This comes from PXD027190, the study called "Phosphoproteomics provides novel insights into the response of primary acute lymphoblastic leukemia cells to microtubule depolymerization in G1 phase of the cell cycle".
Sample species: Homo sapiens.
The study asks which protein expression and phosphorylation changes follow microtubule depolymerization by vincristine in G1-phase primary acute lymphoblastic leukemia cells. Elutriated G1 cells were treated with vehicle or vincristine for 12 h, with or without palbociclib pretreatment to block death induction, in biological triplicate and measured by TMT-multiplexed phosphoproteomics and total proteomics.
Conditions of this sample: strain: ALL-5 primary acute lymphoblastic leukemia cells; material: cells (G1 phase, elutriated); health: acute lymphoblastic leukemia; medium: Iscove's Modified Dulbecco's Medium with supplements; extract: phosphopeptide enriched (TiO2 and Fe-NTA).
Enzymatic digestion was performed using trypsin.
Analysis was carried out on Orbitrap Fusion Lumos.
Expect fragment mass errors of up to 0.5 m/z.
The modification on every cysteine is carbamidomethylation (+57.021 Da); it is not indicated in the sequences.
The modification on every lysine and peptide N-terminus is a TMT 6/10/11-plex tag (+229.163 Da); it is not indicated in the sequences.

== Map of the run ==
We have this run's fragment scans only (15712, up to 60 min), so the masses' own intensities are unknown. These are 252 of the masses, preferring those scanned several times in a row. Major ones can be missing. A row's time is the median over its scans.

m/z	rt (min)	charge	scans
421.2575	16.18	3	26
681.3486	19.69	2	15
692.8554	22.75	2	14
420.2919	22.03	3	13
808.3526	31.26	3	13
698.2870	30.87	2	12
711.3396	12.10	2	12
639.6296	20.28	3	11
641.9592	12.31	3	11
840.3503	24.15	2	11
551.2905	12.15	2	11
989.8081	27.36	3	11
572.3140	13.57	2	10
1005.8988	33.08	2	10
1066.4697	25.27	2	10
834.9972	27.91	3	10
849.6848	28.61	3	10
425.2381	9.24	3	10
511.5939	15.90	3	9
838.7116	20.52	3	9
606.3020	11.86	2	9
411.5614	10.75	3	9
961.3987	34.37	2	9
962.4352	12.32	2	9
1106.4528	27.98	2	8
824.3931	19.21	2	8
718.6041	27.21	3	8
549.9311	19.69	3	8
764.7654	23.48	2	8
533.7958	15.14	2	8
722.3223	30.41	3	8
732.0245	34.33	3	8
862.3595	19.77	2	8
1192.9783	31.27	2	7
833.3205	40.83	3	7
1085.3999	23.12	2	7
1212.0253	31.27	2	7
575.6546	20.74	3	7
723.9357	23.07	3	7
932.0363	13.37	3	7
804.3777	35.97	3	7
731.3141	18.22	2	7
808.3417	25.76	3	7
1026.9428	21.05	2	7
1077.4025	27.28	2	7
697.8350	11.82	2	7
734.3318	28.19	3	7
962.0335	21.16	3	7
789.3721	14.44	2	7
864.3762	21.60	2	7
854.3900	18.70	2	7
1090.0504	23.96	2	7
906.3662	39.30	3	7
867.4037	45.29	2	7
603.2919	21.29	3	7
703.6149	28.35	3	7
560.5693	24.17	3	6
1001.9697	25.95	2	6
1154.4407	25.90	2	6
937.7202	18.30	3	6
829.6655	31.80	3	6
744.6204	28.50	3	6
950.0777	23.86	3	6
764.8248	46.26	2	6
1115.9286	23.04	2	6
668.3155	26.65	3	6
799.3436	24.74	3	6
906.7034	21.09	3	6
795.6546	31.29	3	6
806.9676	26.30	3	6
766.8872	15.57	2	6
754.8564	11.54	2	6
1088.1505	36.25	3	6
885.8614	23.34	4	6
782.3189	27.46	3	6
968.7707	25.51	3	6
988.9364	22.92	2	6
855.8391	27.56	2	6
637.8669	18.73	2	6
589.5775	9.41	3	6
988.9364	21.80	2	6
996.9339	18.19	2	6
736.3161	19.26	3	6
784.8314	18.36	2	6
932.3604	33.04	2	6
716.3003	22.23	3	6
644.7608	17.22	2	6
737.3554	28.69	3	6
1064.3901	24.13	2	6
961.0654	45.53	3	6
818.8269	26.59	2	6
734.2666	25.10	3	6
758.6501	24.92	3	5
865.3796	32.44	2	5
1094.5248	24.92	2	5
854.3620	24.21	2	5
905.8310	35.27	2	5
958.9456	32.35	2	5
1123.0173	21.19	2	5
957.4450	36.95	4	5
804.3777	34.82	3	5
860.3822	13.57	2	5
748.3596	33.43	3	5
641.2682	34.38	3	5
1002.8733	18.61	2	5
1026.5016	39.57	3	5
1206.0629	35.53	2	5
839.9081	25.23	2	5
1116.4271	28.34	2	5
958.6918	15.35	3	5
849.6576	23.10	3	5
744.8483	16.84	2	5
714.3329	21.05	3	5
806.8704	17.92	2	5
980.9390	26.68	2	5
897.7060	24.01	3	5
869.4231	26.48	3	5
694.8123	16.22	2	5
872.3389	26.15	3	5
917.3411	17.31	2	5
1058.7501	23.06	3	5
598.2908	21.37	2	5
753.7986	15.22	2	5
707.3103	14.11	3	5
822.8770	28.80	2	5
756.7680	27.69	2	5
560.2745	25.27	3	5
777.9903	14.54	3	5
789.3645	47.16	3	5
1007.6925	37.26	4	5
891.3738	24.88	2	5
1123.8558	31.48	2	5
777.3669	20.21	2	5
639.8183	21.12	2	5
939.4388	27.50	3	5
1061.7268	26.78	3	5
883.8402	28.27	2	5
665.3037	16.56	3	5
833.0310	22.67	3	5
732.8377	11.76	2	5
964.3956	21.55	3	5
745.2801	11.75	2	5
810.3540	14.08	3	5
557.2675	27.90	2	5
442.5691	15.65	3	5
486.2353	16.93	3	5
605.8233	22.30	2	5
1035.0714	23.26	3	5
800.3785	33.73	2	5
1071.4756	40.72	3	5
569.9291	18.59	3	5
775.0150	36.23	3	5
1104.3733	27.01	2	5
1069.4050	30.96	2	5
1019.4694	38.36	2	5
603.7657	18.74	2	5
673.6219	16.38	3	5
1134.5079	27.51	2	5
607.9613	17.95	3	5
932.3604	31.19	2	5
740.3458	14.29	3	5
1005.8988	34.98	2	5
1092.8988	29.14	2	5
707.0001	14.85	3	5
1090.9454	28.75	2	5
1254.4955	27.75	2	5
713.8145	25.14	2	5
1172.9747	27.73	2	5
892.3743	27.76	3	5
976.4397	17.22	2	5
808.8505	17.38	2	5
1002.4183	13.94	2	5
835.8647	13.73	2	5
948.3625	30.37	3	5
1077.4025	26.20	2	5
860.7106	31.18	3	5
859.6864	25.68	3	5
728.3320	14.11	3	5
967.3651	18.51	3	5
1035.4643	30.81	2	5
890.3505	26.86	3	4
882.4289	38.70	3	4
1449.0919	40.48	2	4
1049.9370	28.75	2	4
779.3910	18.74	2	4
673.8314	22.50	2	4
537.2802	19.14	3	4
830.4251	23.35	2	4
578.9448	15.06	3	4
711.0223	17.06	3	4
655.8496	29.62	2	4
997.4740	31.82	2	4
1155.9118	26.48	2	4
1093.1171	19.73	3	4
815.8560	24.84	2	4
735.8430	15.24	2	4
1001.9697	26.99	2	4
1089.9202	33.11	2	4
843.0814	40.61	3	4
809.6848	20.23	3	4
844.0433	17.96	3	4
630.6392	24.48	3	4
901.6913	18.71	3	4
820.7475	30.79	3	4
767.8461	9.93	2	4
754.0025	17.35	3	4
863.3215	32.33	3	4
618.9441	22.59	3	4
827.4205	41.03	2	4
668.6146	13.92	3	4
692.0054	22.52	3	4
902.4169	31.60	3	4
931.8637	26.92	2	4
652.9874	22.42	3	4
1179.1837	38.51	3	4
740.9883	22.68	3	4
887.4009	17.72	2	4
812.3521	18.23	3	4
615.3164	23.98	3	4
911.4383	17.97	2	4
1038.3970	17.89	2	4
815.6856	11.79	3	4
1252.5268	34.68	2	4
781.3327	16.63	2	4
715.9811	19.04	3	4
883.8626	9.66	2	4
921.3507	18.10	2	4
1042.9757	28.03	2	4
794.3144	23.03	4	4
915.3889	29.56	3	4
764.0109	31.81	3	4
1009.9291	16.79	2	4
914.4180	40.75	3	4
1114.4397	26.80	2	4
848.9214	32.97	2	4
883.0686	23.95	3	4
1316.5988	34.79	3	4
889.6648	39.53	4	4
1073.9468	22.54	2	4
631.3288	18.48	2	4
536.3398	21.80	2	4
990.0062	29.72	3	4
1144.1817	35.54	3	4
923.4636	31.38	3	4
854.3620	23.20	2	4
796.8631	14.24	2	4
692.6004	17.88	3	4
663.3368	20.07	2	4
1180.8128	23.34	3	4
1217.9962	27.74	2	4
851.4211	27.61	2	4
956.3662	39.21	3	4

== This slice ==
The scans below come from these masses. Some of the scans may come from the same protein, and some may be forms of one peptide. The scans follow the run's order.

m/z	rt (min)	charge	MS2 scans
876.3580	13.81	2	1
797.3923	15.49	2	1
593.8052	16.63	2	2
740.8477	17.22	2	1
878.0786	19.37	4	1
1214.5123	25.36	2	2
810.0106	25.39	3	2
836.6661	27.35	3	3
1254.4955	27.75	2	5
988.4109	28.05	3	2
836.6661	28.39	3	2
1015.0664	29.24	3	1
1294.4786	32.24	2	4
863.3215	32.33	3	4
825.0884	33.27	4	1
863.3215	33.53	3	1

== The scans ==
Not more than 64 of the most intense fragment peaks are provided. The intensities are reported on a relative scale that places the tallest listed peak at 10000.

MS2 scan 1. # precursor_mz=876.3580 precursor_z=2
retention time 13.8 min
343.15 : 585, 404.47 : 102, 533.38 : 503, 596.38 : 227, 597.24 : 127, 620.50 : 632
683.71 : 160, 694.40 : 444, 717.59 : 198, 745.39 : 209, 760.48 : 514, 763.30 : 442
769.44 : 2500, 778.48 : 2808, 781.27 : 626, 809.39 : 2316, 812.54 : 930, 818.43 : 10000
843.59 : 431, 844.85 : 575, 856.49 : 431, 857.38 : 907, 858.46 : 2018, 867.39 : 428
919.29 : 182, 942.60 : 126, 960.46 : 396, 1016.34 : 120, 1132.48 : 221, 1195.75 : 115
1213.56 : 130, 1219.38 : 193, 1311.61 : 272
Peptide call: SSESPSSS[+79.9663]PSS[+79.9663]PAR
Confidence: 30%
Other contenders: SSESPSS[+79.9663]SPSS[+79.9663]PAR - 25%; SSESPS[+79.9663]SSPSS[+79.9663]PAR - 15%; SSESPSSS[+79.9663]PS[+79.9663]SPAR - 5%
From: Protein DOP1B (DOP1B, Q9Y3R5), if the peptide is right
Assignments for the first candidate: 343.15: y3; 533.38: b3; 596.38: y6-H3PO4; 620.50: b4; 694.40: y6; 763.30: y7-H3PO4; 867.39: precursor-H2O 2+; 960.46: b8-H3PO4; 1132.48: y10; 1311.61: b11-H3PO4

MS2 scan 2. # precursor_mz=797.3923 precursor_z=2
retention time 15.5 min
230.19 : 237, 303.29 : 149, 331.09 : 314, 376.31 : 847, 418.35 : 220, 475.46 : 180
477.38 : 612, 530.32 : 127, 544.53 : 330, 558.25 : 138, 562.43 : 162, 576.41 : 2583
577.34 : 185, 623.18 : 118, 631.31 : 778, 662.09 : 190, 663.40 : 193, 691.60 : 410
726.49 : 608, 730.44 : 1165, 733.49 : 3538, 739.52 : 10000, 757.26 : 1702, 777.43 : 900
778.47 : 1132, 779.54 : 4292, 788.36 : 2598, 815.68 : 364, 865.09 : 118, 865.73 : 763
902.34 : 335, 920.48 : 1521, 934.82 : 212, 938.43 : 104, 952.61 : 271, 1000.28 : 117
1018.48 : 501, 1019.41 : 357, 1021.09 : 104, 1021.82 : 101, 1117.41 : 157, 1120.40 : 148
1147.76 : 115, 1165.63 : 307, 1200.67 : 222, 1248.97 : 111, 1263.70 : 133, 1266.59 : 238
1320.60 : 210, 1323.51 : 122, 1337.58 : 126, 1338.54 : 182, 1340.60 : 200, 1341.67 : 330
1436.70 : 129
Peptide call: TSGSS[+79.9663]SSDVTK
Confidence: 55%
Other contenders: TSGS[+79.9663]SSSDVTK - 40%
From: Cytospin-B (SPECC1, Q5M775)
Assignments for the first candidate: 303.29: a1; 376.31: y1; 418.35: b2; 477.38: y2; 544.53: b4-H2O; 576.41: y3; 577.34: y3 13C; 631.31: b5-H3PO4; 691.60: y4; 778.47: y5; 920.48: b8-H3PO4; 1018.48: b8; 1165.63: y10-H3PO4; 1200.67: b10-H2O

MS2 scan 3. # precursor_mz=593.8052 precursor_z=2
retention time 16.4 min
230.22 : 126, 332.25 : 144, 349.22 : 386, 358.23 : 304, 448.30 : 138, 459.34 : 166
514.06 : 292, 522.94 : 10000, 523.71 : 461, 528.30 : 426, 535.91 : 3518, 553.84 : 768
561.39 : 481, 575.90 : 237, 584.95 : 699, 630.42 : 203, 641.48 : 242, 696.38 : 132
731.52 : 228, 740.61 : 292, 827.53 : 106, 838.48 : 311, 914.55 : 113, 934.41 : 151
Peptide call: QTS[+79.9663]LVSSR
Confidence: 98%
From: SNW domain-containing protein 1 (SNW1, Q13573)
Assignments: 332.25: y3-NH3; 349.22: y3; 358.23: b1; 459.34: b2; 528.30: b3-H3PO4; 561.39: y5; 584.95: precursor-H2O 2+; 630.42: y6-H3PO4; 641.48: b4-H3PO4; 731.52: y7-H3PO4; 740.61: b5-H3PO4; 827.53: b6-H3PO4; 838.48: b5; 914.55: b7-H3PO4

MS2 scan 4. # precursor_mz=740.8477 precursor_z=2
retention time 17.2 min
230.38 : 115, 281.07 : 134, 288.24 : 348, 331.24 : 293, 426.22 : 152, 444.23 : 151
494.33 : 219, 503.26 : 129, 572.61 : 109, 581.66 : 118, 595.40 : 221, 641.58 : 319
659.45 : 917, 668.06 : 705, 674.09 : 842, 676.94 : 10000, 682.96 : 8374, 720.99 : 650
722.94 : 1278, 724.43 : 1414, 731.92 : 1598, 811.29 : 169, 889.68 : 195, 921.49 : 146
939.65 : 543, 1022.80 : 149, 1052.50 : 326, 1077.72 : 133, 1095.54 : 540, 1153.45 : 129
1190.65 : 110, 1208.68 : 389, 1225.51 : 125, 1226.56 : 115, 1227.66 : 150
Peptide call: TYTESQSS[+79.9663]LR
Confidence: 65%
Other contenders: TYTESQS[+79.9663]SLR - 35%
From: PDZ and LIM domain protein 2 (PDLIM2, Q96JY6)
Assignments for the first candidate: 288.24: y2; 331.24: b1; 444.23: y4-H3PO4; 494.33: b2; 595.40: b3; 659.45: y6-H3PO4; 724.43: b4; 731.92: precursor-H2O 2+; 921.49: b6-H2O; 939.65: b6; 1052.50: y9-H3PO4; 1095.54: b8-H3PO4; 1208.68: b9-H3PO4

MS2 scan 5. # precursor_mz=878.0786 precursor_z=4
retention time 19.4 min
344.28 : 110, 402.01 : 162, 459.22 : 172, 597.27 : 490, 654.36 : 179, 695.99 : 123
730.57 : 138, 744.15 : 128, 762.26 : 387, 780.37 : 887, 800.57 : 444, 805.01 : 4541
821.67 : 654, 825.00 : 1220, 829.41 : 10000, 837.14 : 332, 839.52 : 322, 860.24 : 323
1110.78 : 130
Peptide call: none found

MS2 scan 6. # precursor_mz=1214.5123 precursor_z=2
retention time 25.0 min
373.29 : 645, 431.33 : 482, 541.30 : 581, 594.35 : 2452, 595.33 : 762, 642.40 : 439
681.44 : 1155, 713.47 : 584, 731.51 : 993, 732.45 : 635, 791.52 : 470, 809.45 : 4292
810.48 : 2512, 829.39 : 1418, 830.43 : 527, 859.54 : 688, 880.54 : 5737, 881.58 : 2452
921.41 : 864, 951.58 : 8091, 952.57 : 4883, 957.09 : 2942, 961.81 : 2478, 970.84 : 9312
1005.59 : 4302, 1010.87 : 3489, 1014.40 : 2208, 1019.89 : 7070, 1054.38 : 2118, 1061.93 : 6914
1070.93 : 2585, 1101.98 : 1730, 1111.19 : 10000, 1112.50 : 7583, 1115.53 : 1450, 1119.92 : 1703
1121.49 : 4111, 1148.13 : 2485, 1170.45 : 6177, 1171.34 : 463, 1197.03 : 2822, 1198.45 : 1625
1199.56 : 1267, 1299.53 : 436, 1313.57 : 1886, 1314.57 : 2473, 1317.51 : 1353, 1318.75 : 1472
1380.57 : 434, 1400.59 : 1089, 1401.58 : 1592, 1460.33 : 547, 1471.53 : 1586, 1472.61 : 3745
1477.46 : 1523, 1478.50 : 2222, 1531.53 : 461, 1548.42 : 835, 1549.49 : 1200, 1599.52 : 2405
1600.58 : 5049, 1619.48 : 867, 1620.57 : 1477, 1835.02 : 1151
Peptide call: GGSYSQAACSDSAQGS[+79.9663]DVSLTA
Confidence: 80%
Other contenders: GGSYSQAACSDSAQGSDVS[+79.9663]LTA - 20%
From: HLA class I histocompatibility antigen, B alpha chain (HLA-B, P01889)
Assignments for the first candidate: 373.29: y4-H2O; 431.33: b3; 594.35: b4; 595.33: b4 13C; 681.44: b5; 731.51: y8-H3PO4; 791.52: b6-H2O; 809.45: b6; 810.48: b6 13C; 829.39: y8; 830.43: y8 13C; 859.54: y9-H3PO4; 880.54: b7; 881.58: b7 13C; 951.58: b8; 952.57: b8 13C; 1115.53: y11; 1198.45: b10; 1199.56: b10 13C; 1299.53: y13-H2O; 1313.57: b11; 1317.51: y13; 1400.59: b12; 1471.53: b13; 1477.46: y14; 1531.53: y15-NH3; 1548.42: y15; 1599.52: b14; 1619.48: y16

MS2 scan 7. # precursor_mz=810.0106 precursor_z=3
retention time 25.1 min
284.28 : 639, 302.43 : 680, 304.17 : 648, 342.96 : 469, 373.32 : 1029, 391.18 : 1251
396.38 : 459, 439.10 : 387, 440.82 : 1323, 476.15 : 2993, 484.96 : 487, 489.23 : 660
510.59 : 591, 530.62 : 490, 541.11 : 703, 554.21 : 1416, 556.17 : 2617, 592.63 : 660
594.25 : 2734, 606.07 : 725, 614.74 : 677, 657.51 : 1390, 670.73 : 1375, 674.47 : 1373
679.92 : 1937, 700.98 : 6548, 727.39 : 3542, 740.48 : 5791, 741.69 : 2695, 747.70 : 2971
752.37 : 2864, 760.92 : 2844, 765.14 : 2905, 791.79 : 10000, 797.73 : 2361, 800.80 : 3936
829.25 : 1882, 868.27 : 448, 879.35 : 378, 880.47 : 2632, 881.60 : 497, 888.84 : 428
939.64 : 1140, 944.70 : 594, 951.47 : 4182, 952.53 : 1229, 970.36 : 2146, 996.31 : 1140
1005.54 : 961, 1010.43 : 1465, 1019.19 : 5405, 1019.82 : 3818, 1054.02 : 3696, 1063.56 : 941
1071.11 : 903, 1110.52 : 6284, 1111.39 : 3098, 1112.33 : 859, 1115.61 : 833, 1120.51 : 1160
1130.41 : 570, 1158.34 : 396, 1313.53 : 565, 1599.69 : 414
Peptide call: GGSYSQAACSDSAQGS[+79.9663]DVSLTA
Confidence: 80%
From: HLA class I histocompatibility antigen, B alpha chain (HLA-B, P01889), if the peptide is right
Assignments: 304.17: y3; 391.18: y4; 440.82: b7 2+; 476.15: b8 2+; 556.17: b9 2+; 594.25: b4; 657.51: b11 2+; 700.98: b12 2+; 727.39: b13-H2O 2+; 800.80: b14 2+; 829.25: y8; 880.47: b7; 881.60: b7 13C; 951.47: b8; 952.53: b8 13C; 970.36: b18-H3PO4 2+ or b17 2+; 1010.43: b18-H2O 2+ or y10-H2O; 1019.19: b18 2+; 1054.02: b19-H2O 2+; 1110.52: b20-H2O 2+; 1313.53: b11; 1599.69: b14

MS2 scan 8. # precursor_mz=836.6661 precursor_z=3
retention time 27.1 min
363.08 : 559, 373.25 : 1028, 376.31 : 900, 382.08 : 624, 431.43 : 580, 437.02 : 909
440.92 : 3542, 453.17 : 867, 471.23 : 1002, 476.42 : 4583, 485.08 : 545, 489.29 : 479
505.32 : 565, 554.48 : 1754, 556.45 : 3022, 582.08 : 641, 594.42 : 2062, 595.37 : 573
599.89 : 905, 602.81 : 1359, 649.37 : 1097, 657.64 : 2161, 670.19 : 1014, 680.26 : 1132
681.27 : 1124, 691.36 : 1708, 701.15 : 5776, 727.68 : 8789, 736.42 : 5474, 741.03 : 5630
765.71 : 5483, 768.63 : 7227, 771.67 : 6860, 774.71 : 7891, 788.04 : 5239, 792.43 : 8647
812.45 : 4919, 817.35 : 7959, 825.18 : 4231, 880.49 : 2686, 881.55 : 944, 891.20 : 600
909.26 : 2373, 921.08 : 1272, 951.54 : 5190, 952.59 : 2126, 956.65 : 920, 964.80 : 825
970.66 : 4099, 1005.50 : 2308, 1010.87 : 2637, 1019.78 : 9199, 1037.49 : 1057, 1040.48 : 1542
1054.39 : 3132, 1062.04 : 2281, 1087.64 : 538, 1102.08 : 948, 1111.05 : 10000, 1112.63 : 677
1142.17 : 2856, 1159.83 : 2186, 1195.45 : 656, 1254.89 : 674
Peptide call: GGSYSQAACSDSAQGS[+79.9663]DVS[+79.9663]LTA
Confidence: 70%
Other contenders: GGSYSQAACSDSAQGS[+79.9663]DVSLT[+79.9663]A - 10%; GGSYSQAACSDS[+79.9663]AQGSDVS[+79.9663]LTA - 10%
From: HLA class I histocompatibility antigen, B alpha chain (HLA-B, P01889)
Assignments for the first candidate: 373.25: y4-H3PO4; 431.43: b3; 453.17: y4-H2O; 471.23: y4; 594.42: b4; 595.37: b4 13C; 599.89: b10 2+; 657.64: b11 2+; 701.15: b12 2+; 736.42: b13 2+; 880.49: b7; 881.55: b7 13C; 891.20: y8-H2O; 909.26: y8; 921.08: b17-H3PO4 2+; 951.54: b8; 952.59: b8 13C; 1019.78: b18 2+; 1037.49: y9; 1159.83: b20 2+; 1195.45: y11

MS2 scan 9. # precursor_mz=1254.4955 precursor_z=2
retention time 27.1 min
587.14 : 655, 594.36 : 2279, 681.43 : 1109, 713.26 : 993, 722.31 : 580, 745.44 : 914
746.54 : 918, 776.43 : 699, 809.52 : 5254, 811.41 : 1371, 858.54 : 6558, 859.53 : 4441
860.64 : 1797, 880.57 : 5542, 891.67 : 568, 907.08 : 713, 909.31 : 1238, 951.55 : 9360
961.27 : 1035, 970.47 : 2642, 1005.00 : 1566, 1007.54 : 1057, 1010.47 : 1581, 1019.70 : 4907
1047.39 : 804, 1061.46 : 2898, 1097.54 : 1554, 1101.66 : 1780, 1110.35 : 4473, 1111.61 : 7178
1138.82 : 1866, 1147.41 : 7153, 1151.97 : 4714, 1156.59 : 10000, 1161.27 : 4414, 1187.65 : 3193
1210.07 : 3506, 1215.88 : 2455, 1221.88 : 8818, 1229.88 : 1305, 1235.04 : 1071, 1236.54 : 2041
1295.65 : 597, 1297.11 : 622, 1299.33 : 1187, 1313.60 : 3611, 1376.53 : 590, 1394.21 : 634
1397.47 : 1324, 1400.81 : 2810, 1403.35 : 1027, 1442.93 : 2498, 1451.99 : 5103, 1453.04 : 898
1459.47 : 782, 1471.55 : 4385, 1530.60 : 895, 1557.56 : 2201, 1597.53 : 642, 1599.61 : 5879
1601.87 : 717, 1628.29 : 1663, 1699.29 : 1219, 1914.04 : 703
Peptide call: GGSYSQAACSDSAQGS[+79.9663]DVS[+79.9663]LTA
Confidence: 90%
Other contenders: GGSYSQAACSDSAQGS[+79.9663]DVSLT[+79.9663]A - 5%
From: HLA class I histocompatibility antigen, B alpha chain (HLA-B, P01889)
Assignments for the first candidate: 587.14: y6-H3PO4; 594.36: b4; 681.43: b5; 809.52: b6; 811.41: y8-H3PO4; 880.57: b7; 909.31: y8; 951.55: b8; 1010.47: y10-H3PO4; 1097.54: y11-H3PO4; 1111.61: b9; 1295.65: b11-H2O; 1313.60: b11; 1397.47: y13; 1400.81: b12; 1459.47: y14-H3PO4; 1471.55: b13; 1530.60: y15-H3PO4; 1557.56: y14; 1599.61: b14; 1601.87: y16-H3PO4

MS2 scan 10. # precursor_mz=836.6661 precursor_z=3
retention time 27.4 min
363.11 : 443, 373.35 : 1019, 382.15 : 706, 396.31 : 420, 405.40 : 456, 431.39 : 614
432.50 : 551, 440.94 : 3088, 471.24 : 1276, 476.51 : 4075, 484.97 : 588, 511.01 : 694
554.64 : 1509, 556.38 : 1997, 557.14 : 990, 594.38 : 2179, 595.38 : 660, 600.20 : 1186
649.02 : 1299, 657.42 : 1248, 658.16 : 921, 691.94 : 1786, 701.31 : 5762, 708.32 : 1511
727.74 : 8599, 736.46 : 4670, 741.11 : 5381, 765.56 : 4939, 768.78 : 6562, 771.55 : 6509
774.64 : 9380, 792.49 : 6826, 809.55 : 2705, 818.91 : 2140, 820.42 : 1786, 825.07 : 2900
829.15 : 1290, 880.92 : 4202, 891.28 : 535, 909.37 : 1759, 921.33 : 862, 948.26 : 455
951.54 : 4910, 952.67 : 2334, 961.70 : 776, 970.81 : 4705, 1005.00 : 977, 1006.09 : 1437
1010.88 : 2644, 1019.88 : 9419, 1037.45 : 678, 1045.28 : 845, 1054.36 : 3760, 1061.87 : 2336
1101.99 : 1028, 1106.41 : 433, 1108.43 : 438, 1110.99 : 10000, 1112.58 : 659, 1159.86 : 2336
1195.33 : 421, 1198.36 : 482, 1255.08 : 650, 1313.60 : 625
Same neutral mass as scan 9, in a different charge state and at about the same time. Recurring here: scan 9's b4, b6, b8, b11 and y8.
Peptide call: GGSYSQAACSDSAQGS[+79.9663]DVS[+79.9663]LTA
Confidence: 65%
Other contenders: GGSYSQAACSDS[+79.9663]AQGSDVS[+79.9663]LTA - 10%; GGSYSQAACSDSAQGS[+79.9663]DVSLT[+79.9663]A - 10%
From: HLA class I histocompatibility antigen, B alpha chain (HLA-B, P01889)
Assignments for the first candidate: 373.35: y4-H3PO4; 431.39: b3; 471.24: y4; 476.51: b8 2+; 556.38: b9 2+; 594.38: b4; 595.38: b4 13C; 657.42: b11 2+; 691.94: b12-H2O 2+; 727.74: b13-H2O 2+; 736.46: b13 2+; 792.49: b6-NH3; 809.55: b6; 829.15: b15 2+; 891.28: y8-H2O; 909.37: y8; 921.33: b17-H3PO4 2+; 951.54: b8; 952.67: b8 13C; 970.81: b18-H3PO4 2+; 1019.88: b18 2+; 1037.45: y9; 1054.36: b19-H3PO4 2+; 1108.43: y10; 1159.86: b20 2+; 1195.33: y11; 1313.60: b11

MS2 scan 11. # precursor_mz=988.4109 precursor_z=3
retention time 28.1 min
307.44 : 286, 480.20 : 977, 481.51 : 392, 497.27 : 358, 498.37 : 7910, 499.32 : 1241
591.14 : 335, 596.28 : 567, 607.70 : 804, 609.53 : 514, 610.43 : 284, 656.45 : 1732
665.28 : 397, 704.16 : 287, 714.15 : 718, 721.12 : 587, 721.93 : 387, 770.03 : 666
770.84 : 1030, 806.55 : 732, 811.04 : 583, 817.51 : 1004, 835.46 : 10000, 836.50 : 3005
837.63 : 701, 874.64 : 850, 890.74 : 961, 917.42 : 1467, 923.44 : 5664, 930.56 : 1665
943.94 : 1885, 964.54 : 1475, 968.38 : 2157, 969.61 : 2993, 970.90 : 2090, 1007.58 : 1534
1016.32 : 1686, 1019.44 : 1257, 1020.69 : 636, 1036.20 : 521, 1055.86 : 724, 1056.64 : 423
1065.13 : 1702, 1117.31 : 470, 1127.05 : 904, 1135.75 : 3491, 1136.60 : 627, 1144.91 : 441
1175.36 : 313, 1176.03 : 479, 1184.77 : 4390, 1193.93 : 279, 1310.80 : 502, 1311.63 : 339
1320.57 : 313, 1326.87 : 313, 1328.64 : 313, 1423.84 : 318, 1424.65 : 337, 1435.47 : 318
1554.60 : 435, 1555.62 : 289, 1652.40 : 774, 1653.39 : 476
Peptide call: GQT[+79.9663]PLTEGSEDLDGHS[+79.9663]DPEESFAR
Confidence: 85%
Other contenders: GQTPLT[+79.9663]EGSEDLDGHS[+79.9663]DPEESFAR - 5%
From: Reticulophagy regulator 3 (RETREG3, Q86VR2)
Assignments for the first candidate: 480.20: y4; 498.37: b3-H3PO4; 499.32: b3-H3PO4 13C; 596.28: b3; 607.70: y11-H3PO4 2+; 656.45: y11 2+; 817.51: y7-H2O; 835.46: y7; 836.50: y7 13C; 923.44: b15 2+; 964.54: y17 2+; 1007.58: b16 2+; 1016.32: b17-H3PO4 2+; 1019.44: y9-H3PO4 or b7-NH3; 1065.13: b17 2+; 1117.31: y9; 1127.05: y20-H2O 2+; 1135.75: y20 2+ or y21-H3PO4 2+; 1184.77: y21 2+; 1193.93: b20-H3PO4 2+; 1310.80: b22-H3PO4 2+; 1328.64: y12-H3PO4; 1424.65: b11

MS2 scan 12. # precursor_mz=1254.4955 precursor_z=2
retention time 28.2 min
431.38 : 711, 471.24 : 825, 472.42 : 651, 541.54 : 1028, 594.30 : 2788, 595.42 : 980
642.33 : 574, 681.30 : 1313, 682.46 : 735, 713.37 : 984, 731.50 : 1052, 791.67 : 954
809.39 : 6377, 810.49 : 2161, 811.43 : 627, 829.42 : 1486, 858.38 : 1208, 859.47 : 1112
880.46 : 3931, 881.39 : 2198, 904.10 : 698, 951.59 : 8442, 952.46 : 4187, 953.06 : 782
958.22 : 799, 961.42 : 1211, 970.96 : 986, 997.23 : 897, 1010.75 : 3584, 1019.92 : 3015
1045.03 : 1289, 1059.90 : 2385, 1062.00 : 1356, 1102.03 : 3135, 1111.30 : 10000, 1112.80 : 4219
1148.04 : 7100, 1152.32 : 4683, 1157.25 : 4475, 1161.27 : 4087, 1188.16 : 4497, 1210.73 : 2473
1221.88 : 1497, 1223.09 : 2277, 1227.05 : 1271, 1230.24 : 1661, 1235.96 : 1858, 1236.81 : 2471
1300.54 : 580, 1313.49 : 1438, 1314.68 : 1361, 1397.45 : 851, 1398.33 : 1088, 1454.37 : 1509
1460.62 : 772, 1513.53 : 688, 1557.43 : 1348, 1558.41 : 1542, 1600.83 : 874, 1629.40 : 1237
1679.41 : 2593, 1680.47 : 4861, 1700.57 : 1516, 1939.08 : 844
Peptide call: GGSYSQAACSDS[+79.9663]AQGSDVS[+79.9663]LTA
Confidence: 35%
Other contenders: GGSYSQAACSDS[+79.9663]AQGSDVSLT[+79.9663]A - 25%; GGSYSQAACSDS[+79.9663]AQGS[+79.9663]DVSLTA - 20%
From: HLA class I histocompatibility antigen, B alpha chain (HLA-B, P01889), if the peptide is right
Assignments for the first candidate: 431.38: b3; 471.24: y4; 594.30: b4; 595.42: b4 13C; 681.30: b5; 682.46: b5 13C; 731.50: y8-H3PO4; 809.39: b6; 810.49: b6 13C; 829.42: y8; 880.46: b7; 881.39: b7 13C; 951.59: b8; 952.46: b8 13C; 1111.30: b9; 1313.49: b11; 1314.68: b11 13C; 1397.45: y13; 1557.43: y14; 1558.41: y14 13C; 1679.41: b14

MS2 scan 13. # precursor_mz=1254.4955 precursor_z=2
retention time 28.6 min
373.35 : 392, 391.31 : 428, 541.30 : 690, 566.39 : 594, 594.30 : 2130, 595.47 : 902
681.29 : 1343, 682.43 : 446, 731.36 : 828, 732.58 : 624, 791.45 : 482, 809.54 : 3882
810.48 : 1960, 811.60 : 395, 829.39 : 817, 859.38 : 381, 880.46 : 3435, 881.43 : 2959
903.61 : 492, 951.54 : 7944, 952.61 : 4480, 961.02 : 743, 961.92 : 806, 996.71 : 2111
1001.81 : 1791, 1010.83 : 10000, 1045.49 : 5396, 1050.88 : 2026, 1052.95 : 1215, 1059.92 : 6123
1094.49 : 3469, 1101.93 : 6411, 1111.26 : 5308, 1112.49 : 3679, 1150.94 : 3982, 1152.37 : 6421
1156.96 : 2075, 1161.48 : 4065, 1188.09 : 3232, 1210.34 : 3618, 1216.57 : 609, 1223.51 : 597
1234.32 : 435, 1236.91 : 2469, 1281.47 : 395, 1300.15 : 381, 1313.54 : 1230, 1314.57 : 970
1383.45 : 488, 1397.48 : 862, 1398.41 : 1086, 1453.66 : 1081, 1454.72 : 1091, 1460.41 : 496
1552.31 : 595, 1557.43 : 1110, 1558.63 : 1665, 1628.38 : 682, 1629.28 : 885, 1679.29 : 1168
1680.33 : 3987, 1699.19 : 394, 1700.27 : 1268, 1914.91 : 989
Peptide call: GGSYSQAACSDS[+79.9663]AQGS[+79.9663]DVSLTA
Confidence: 40%
Other contenders: GGSYSQAACSDS[+79.9663]AQGSDVS[+79.9663]LTA - 25%; GGSYSQAACSDS[+79.9663]AQGSDVSLT[+79.9663]A - 15%
From: HLA class I histocompatibility antigen, B alpha chain (HLA-B, P01889), if the peptide is right
Assignments for the first candidate: 373.35: y4-H2O; 391.31: y4; 566.39: a4; 594.30: b4; 595.47: b4 13C; 681.29: b5; 682.43: b5 13C; 731.36: y8-H3PO4; 791.45: b6-H2O; 809.54: b6; 810.48: b6 13C; 829.39: y8; 859.38: y9-H3PO4; 880.46: b7; 951.54: b8; 952.61: b8 13C; 1094.49: b9-NH3; 1313.54: b11; 1314.57: b11 13C; 1397.48: y13; 1453.66: b13-H3PO4; 1454.72: b13-H3PO4 13C; 1557.43: y14

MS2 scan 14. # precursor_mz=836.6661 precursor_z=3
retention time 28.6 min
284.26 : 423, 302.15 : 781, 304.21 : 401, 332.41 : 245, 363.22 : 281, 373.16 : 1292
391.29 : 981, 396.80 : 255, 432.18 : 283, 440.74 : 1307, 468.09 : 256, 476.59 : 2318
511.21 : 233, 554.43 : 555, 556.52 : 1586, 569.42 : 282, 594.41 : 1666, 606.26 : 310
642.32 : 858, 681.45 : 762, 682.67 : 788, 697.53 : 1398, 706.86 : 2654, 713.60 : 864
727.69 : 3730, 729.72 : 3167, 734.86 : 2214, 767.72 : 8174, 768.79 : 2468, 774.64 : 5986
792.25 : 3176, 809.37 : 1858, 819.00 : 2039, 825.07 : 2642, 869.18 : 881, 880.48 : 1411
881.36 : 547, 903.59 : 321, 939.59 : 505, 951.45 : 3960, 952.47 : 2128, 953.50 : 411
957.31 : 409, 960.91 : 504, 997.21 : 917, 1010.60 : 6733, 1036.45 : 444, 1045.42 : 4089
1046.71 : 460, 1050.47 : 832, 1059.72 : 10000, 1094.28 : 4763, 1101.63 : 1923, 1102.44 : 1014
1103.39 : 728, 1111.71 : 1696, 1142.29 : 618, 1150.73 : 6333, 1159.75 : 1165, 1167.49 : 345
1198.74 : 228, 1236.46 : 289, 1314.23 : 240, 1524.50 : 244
Peptide call: GGSYSQAACSDS[+79.9663]AQGS[+79.9663]DVSLTA
Confidence: 45%
Other contenders: GGSYSQAACS[+79.9663]DSAQGS[+79.9663]DVSLTA - 40%
From: HLA class I histocompatibility antigen, B alpha chain (HLA-B, P01889)
Assignments for the first candidate: 304.21: y3; 373.16: y4-H2O; 391.29: y4; 440.74: b7 2+; 476.59: b8 2+; 556.52: b9 2+; 594.41: b4; 681.45: b5; 727.69: b13-H3PO4 2+; 767.72: b13-H2O 2+; 809.37: b6; 869.18: b15 2+; 880.48: b7; 881.36: b7 13C; 903.59: b16-H3PO4 2+; 951.45: b8; 957.31: y9; 960.91: b17-H3PO4 2+; 1050.47: b18-H2O 2+; 1059.72: b18 2+; 1094.28: b19-H2O 2+; 1111.71: b9; 1150.73: b20-H2O 2+; 1159.75: b20 2+; 1198.74: b10

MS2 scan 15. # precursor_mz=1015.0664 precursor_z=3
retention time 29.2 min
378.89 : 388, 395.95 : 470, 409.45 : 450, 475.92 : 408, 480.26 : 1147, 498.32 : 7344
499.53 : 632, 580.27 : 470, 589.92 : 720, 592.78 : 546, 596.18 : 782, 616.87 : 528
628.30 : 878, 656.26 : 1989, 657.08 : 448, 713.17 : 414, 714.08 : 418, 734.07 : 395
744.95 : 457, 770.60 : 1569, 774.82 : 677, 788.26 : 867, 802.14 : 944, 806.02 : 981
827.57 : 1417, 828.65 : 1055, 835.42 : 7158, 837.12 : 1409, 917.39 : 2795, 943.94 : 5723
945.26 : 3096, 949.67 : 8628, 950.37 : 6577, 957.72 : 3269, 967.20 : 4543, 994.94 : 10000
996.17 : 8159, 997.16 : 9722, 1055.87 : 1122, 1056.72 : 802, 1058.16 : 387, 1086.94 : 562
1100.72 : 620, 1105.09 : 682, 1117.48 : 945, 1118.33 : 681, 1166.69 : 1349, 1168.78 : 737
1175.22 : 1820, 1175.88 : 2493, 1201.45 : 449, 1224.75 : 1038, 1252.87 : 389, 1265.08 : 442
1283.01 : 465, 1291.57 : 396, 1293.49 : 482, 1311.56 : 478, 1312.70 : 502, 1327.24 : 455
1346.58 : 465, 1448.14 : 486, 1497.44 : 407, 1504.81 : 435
Against scan 11, this peptide measures about 79.97 Da heavier. Shared peaks include that scan's b3, y4, y7, y9 and y11 2+. Moved by the same mass, divided by the ion's charge: scan 11's y21 2+ to 1224.75.
Peptide call: GQT[+79.9663]PLT[+79.9663]EGSEDLDGHS[+79.9663]DPEESFAR
Confidence: 50%
Other contenders: GQT[+79.9663]PLTEGS[+79.9663]EDLDGHS[+79.9663]DPEESFAR - 40%
From: Reticulophagy regulator 3 (RETREG3, Q86VR2)
Assignments for the first candidate: 480.26: y4; 498.32: b3-H3PO4; 596.18: b3; 656.26: y11 2+; 770.60: y13 2+; 835.42: y7; 950.37: y8; 1055.87: b17-H3PO4 2+; 1117.48: y9; 1118.33: y9 13C; 1175.88: y20 2+; 1224.75: y21 2+; 1291.57: b10-H3PO4; 1293.49: y11-H2O; 1311.56: y11

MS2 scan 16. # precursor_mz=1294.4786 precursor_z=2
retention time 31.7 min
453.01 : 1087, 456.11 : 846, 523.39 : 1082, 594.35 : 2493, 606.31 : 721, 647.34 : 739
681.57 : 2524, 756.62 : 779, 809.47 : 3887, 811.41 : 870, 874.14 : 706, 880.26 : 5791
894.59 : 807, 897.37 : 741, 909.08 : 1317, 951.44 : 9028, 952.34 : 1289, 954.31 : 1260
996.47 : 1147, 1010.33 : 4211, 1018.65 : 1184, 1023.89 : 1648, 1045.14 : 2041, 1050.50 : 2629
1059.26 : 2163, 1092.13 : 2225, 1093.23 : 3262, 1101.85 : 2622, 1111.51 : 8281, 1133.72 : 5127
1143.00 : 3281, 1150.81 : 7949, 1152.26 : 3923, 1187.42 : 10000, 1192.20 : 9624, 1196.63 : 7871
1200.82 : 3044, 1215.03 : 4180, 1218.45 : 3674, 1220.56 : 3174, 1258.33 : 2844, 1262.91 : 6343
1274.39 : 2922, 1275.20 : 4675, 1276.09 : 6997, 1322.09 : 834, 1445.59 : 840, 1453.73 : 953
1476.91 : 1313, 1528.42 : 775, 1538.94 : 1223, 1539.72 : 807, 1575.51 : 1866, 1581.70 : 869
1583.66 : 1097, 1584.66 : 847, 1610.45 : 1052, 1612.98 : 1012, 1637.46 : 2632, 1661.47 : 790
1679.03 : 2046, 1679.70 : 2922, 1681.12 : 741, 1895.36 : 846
Against scan 9, this peptide measures about 79.97 Da heavier. Recurring here: that scan's b4, b6, b7, b8, b9 and y8. Shifted by that mass: that scan's b14 to 1679.70, y14 to 1637.46.
Peptide call: GGSYSQAACSDS[+79.9663]AQGS[+79.9663]DVS[+79.9663]LTA
Confidence: 60%
Other contenders: GGSYSQAACS[+79.9663]DSAQGS[+79.9663]DVS[+79.9663]LTA - 20%; GGSYSQAACS[+79.9663]DS[+79.9663]AQGSDVS[+79.9663]LTA - 5%
From: HLA class I histocompatibility antigen, B alpha chain (HLA-B, P01889), if the peptide is right
Assignments for the first candidate: 453.01: y4-H2O; 594.35: b4; 809.47: b6; 811.41: y8-H3PO4; 880.26: b7; 909.08: y8; 951.44: b8; 952.34: b8 13C; 1010.33: y10-H3PO4; 1111.51: b9; 1258.33: y11-NH3; 1275.20: y11; 1453.73: b13-H3PO4; 1581.70: b14-H3PO4; 1610.45: y15-H3PO4; 1637.46: y14; 1661.47: b14-H2O; 1679.70: b14

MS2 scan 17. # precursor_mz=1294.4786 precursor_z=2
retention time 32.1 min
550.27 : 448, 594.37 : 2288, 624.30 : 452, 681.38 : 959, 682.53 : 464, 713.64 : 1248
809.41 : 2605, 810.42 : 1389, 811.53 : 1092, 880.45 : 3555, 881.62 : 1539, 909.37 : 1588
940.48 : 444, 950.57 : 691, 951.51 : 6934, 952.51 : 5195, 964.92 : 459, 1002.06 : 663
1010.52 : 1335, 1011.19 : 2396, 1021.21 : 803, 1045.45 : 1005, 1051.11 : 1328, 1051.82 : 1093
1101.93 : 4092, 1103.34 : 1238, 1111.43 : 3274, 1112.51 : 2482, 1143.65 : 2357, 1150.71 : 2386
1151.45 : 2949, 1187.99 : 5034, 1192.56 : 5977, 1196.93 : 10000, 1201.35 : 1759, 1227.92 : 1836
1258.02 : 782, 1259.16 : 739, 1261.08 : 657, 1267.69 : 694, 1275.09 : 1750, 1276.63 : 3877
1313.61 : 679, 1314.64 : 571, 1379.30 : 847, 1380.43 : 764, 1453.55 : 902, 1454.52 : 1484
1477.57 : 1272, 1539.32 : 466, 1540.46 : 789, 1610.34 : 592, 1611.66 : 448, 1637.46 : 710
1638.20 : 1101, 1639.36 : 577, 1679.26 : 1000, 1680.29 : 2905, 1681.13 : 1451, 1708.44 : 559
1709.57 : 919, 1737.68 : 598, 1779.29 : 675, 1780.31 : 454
Peptide call: GGSYSQAACSDS[+79.9663]AQGS[+79.9663]DVSLT[+79.9663]A
Confidence: 25%
Other contenders: GGSYSQAACSDS[+79.9663]AQGS[+79.9663]DVS[+79.9663]LTA - 20%; GGSYSQAACSDS[+79.9663]AQGSDVS[+79.9663]LT[+79.9663]A - 20%
From: HLA class I histocompatibility antigen, B alpha chain (HLA-B, P01889), if the peptide is right
Assignments for the first candidate: 594.37: b4; 681.38: b5; 682.53: b5 13C; 809.41: b6; 810.42: b6 13C; 880.45: b7; 881.62: b7 13C; 909.37: y8; 951.51: b8; 952.51: b8 13C; 1010.52: y10-H3PO4; 1111.43: b9; 1112.51: b9 13C; 1313.61: b11; 1314.64: b11 13C; 1453.55: b13-H3PO4; 1477.57: y13; 1637.46: y14; 1708.44: y15

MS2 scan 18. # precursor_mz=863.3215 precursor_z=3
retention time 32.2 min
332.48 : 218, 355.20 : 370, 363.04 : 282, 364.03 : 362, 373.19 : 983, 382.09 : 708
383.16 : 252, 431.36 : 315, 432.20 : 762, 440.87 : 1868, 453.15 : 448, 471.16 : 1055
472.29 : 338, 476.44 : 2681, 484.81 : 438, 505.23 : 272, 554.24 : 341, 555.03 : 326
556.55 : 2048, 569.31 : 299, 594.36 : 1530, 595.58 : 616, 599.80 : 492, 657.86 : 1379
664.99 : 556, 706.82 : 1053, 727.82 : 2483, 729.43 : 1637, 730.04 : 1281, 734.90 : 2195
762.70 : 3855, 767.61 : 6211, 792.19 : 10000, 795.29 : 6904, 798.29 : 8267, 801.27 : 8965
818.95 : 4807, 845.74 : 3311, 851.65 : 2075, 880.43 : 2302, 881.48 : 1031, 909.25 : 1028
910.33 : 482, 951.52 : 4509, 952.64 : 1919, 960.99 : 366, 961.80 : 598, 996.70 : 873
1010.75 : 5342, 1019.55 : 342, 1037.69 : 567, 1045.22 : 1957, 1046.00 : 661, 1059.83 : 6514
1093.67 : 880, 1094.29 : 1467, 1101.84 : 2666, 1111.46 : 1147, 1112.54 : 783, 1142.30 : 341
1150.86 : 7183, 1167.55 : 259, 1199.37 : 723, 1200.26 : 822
Peptide call: GGSYSQAACSDS[+79.9663]AQGS[+79.9663]DVS[+79.9663]LTA
Confidence: 40%
Other contenders: GGSYSQAACS[+79.9663]DS[+79.9663]AQGSDVS[+79.9663]LTA - 15%; GGSYSQAACS[+79.9663]DSAQGS[+79.9663]DVS[+79.9663]LTA - 10%; GGSYSQAACSDS[+79.9663]AQGS[+79.9663]DVSLT[+79.9663]A - 10%
From: HLA class I histocompatibility antigen, B alpha chain (HLA-B, P01889), if the peptide is right
Assignments for the first candidate: 373.19: y4-H3PO4; 431.36: b3; 440.87: b7 2+; 453.15: y4-H2O; 471.16: y4; 476.44: b8 2+; 556.55: b9 2+; 594.36: b4; 767.61: b13-H2O 2+; 880.43: b7; 881.48: b7 13C; 909.25: y8; 910.33: y8 13C; 951.52: b8; 960.99: b17-H3PO4 2+; 1010.75: b18-H3PO4 2+; 1059.83: b18 2+; 1093.67: b9-H2O or b19-H3PO4 2+; 1111.46: b9; 1112.54: b9 13C; 1150.86: b20-H3PO4 2+; 1199.37: b20 2+

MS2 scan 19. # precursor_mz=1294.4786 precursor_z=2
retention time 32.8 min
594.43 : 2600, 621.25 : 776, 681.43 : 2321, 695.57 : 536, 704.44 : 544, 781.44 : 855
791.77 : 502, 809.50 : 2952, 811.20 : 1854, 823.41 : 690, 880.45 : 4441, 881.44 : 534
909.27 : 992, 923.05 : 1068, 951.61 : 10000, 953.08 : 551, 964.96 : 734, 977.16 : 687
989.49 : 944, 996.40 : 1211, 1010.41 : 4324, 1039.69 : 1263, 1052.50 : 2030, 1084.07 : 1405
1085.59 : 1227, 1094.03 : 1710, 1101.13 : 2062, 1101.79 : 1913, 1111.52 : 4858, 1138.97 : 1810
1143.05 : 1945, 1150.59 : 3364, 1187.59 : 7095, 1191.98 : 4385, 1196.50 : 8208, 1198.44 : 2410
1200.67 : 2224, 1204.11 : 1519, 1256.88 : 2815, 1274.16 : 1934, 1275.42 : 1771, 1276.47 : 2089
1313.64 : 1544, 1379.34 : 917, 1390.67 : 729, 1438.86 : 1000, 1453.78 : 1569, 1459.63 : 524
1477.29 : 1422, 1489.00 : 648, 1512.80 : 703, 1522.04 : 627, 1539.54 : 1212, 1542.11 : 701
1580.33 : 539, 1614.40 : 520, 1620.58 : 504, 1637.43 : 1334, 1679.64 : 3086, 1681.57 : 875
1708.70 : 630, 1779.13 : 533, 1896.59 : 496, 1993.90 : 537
Against scan 9, the neutral mass is about 79.97 Da heavier. The peaks in common include that scan's b4, b5, b6, b7, b8, b9, b11 and y8. Moved by the same mass: scan 9's b14 to 1679.64, y13 to 1477.29, y14 to 1637.43.
Peptide call: GGSYSQAACSDS[+79.9663]AQGS[+79.9663]DVS[+79.9663]LTA
Confidence: 90%
From: HLA class I histocompatibility antigen, B alpha chain (HLA-B, P01889)
Assignments: 594.43: b4; 681.43: b5; 781.44: a6; 809.50: b6; 811.20: y8-H3PO4; 880.45: b7; 881.44: b7 13C; 909.27: y8; 951.61: b8; 1010.41: y10-H3PO4; 1111.52: b9; 1198.44: b10; 1275.42: y11; 1313.64: b11; 1379.34: y13-H3PO4; 1390.67: y12; 1453.78: b13-H3PO4; 1459.63: y13-H2O; 1477.29: y13; 1539.54: y14-H3PO4; 1620.58: y14-NH3; 1637.43: y14; 1679.64: b14; 1681.57: y16-H3PO4; 1896.59: y18-H3PO4

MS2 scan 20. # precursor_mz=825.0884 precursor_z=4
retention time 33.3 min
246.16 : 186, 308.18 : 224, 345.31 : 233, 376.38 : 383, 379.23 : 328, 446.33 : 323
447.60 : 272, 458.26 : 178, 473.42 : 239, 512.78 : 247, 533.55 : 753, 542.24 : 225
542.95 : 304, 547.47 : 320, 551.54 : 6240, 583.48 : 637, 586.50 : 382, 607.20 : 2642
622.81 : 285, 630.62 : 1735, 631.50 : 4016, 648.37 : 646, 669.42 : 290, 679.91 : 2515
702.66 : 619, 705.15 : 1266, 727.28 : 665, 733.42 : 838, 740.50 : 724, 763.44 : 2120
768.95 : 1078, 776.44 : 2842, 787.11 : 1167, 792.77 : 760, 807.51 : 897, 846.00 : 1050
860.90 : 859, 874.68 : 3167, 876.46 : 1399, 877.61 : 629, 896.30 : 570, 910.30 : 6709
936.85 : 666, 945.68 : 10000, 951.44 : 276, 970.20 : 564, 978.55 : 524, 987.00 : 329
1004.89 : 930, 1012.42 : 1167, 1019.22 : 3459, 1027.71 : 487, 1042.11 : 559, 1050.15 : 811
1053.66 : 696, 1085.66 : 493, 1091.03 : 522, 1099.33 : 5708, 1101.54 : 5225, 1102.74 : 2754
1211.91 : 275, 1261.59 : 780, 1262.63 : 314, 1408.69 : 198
Peptide call: AMDNHS[+79.9663]DS[+79.9663]EEELAAFCPQLDDSTVAR
Confidence: 99%
From: Reticulophagy regulator 3 (RETREG3, Q86VR2)
Assignments: 246.16: y2; 345.31: y3; 446.33: y4; 547.47: b3; 551.54: y10 2+; 631.50: y11 2+; 648.37: y6; 705.15: y12 2+; 740.50: y13 2+; 763.44: y7; 768.95: b11-H3PO4 2+; 860.90: b13-H3PO4 2+; 874.68: b12 2+; 876.46: y8; 877.61: y8 13C; 896.30: b14-H3PO4 2+; 910.30: b13 2+; 945.68: b14 2+; 970.20: b15-H3PO4 2+; 1019.22: b15 2+; 1050.15: b16-H3PO4 2+; 1099.33: b16 2+; 1101.54: y10; 1102.74: y10 13C; 1261.59: y11; 1262.63: y11 13C; 1408.69: y12

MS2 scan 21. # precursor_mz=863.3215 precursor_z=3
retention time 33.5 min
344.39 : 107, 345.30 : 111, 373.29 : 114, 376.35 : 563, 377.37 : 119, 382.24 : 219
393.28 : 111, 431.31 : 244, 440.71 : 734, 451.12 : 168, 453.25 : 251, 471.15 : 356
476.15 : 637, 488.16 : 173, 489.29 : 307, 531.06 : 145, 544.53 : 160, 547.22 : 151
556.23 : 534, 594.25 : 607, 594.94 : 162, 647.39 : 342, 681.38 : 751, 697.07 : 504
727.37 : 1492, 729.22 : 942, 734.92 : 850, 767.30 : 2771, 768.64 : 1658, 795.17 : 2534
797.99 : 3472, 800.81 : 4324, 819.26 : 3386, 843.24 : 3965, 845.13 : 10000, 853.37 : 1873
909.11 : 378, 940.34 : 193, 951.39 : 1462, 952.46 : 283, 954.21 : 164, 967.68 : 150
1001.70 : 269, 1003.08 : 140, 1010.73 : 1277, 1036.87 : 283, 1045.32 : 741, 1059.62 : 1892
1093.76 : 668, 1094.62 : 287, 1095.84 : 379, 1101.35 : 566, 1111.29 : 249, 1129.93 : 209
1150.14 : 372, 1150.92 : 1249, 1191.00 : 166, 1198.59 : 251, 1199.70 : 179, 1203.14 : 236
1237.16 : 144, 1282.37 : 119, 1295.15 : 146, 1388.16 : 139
Peptide call: GGSYSQAACS[+79.9663]DS[+79.9663]AQGSDVS[+79.9663]LTA
Confidence: 30%
Other contenders: GGSYSQAACSDS[+79.9663]AQGS[+79.9663]DVS[+79.9663]LTA - 30%; GGSYSQAACS[+79.9663]DSAQGS[+79.9663]DVS[+79.9663]LTA - 15%; GGSYSQAACS[+79.9663]DS[+79.9663]AQGSDVSLT[+79.9663]A - 5%
From: HLA class I histocompatibility antigen, B alpha chain (HLA-B, P01889), if the peptide is right
Assignments for the first candidate: 431.31: b3; 453.25: y4-H2O; 471.15: y4; 594.25: b4; 681.38: b5; 767.30: b13-H3PO4 2+; 909.11: b15 2+; 951.39: b8; 1010.73: b18-H3PO4 2+; 1059.62: b18 2+; 1093.76: b19-H3PO4 2+; 1111.29: b9; 1150.92: b20-H3PO4 2+

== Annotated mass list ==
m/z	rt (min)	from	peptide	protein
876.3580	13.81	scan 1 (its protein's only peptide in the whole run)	SSESPSSS[+79.9663]PSS[+79.9663]PAR (only a guess)	DOP1B, if the peptide is right (rests on one peptide)
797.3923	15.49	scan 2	TSGSS[+79.9663]SSDVTK (site uncertain)	SPECC1
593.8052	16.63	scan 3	QTS[+79.9663]LVSSR	SNW1
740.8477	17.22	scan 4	TYTESQSS[+79.9663]LR (site uncertain)	PDLIM2
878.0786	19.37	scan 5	unknown	-
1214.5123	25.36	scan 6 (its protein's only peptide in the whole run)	GGSYSQAACSDSAQGS[+79.9663]DVSLTA (site uncertain)	HLA-B (rests on one peptide)
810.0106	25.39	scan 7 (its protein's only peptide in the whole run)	GGSYSQAACSDSAQGS[+79.9663]DVSLTA (uncertain)	HLA-B, if the peptide is right (rests on one peptide)
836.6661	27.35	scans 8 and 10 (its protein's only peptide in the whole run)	GGSYSQAACSDSAQGS[+79.9663]DVS[+79.9663]LTA (site uncertain)	HLA-B (rests on one peptide)
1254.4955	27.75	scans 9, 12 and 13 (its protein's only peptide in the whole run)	GGSYSQAACSDSAQGS[+79.9663]DVS[+79.9663]LTA (site uncertain)	HLA-B (rests on one peptide)
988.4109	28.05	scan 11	GQT[+79.9663]PLTEGSEDLDGHS[+79.9663]DPEESFAR (site uncertain)	RETREG3
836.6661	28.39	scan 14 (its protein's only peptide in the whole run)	GGSYSQAACSDS[+79.9663]AQGS[+79.9663]DVSLTA (site uncertain)	HLA-B (rests on one peptide)
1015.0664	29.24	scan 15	GQT[+79.9663]PLT[+79.9663]EGSEDLDGHS[+79.9663]DPEESFAR (site uncertain)	RETREG3
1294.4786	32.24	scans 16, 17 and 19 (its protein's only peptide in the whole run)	GGSYSQAACSDS[+79.9663]AQGS[+79.9663]DVS[+79.9663]LTA	HLA-B (rests on one peptide)
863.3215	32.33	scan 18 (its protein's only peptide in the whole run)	GGSYSQAACSDS[+79.9663]AQGS[+79.9663]DVS[+79.9663]LTA (only a guess)	HLA-B, if the peptide is right (rests on one peptide)
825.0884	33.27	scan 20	AMDNHS[+79.9663]DS[+79.9663]EEELAAFCPQLDDSTVAR	RETREG3
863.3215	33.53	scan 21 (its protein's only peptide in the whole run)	GGSYSQAACS[+79.9663]DS[+79.9663]AQGSDVS[+79.9663]LTA (only a guess)	HLA-B, if the peptide is right (rests on one peptide)

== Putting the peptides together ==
- Scans 11, 15 and 20: 2 peptides of Reticulophagy regulator 3 (RETREG3, Q86VR2). These scans cover residues 253-278 and 305-328 of its 466 residues.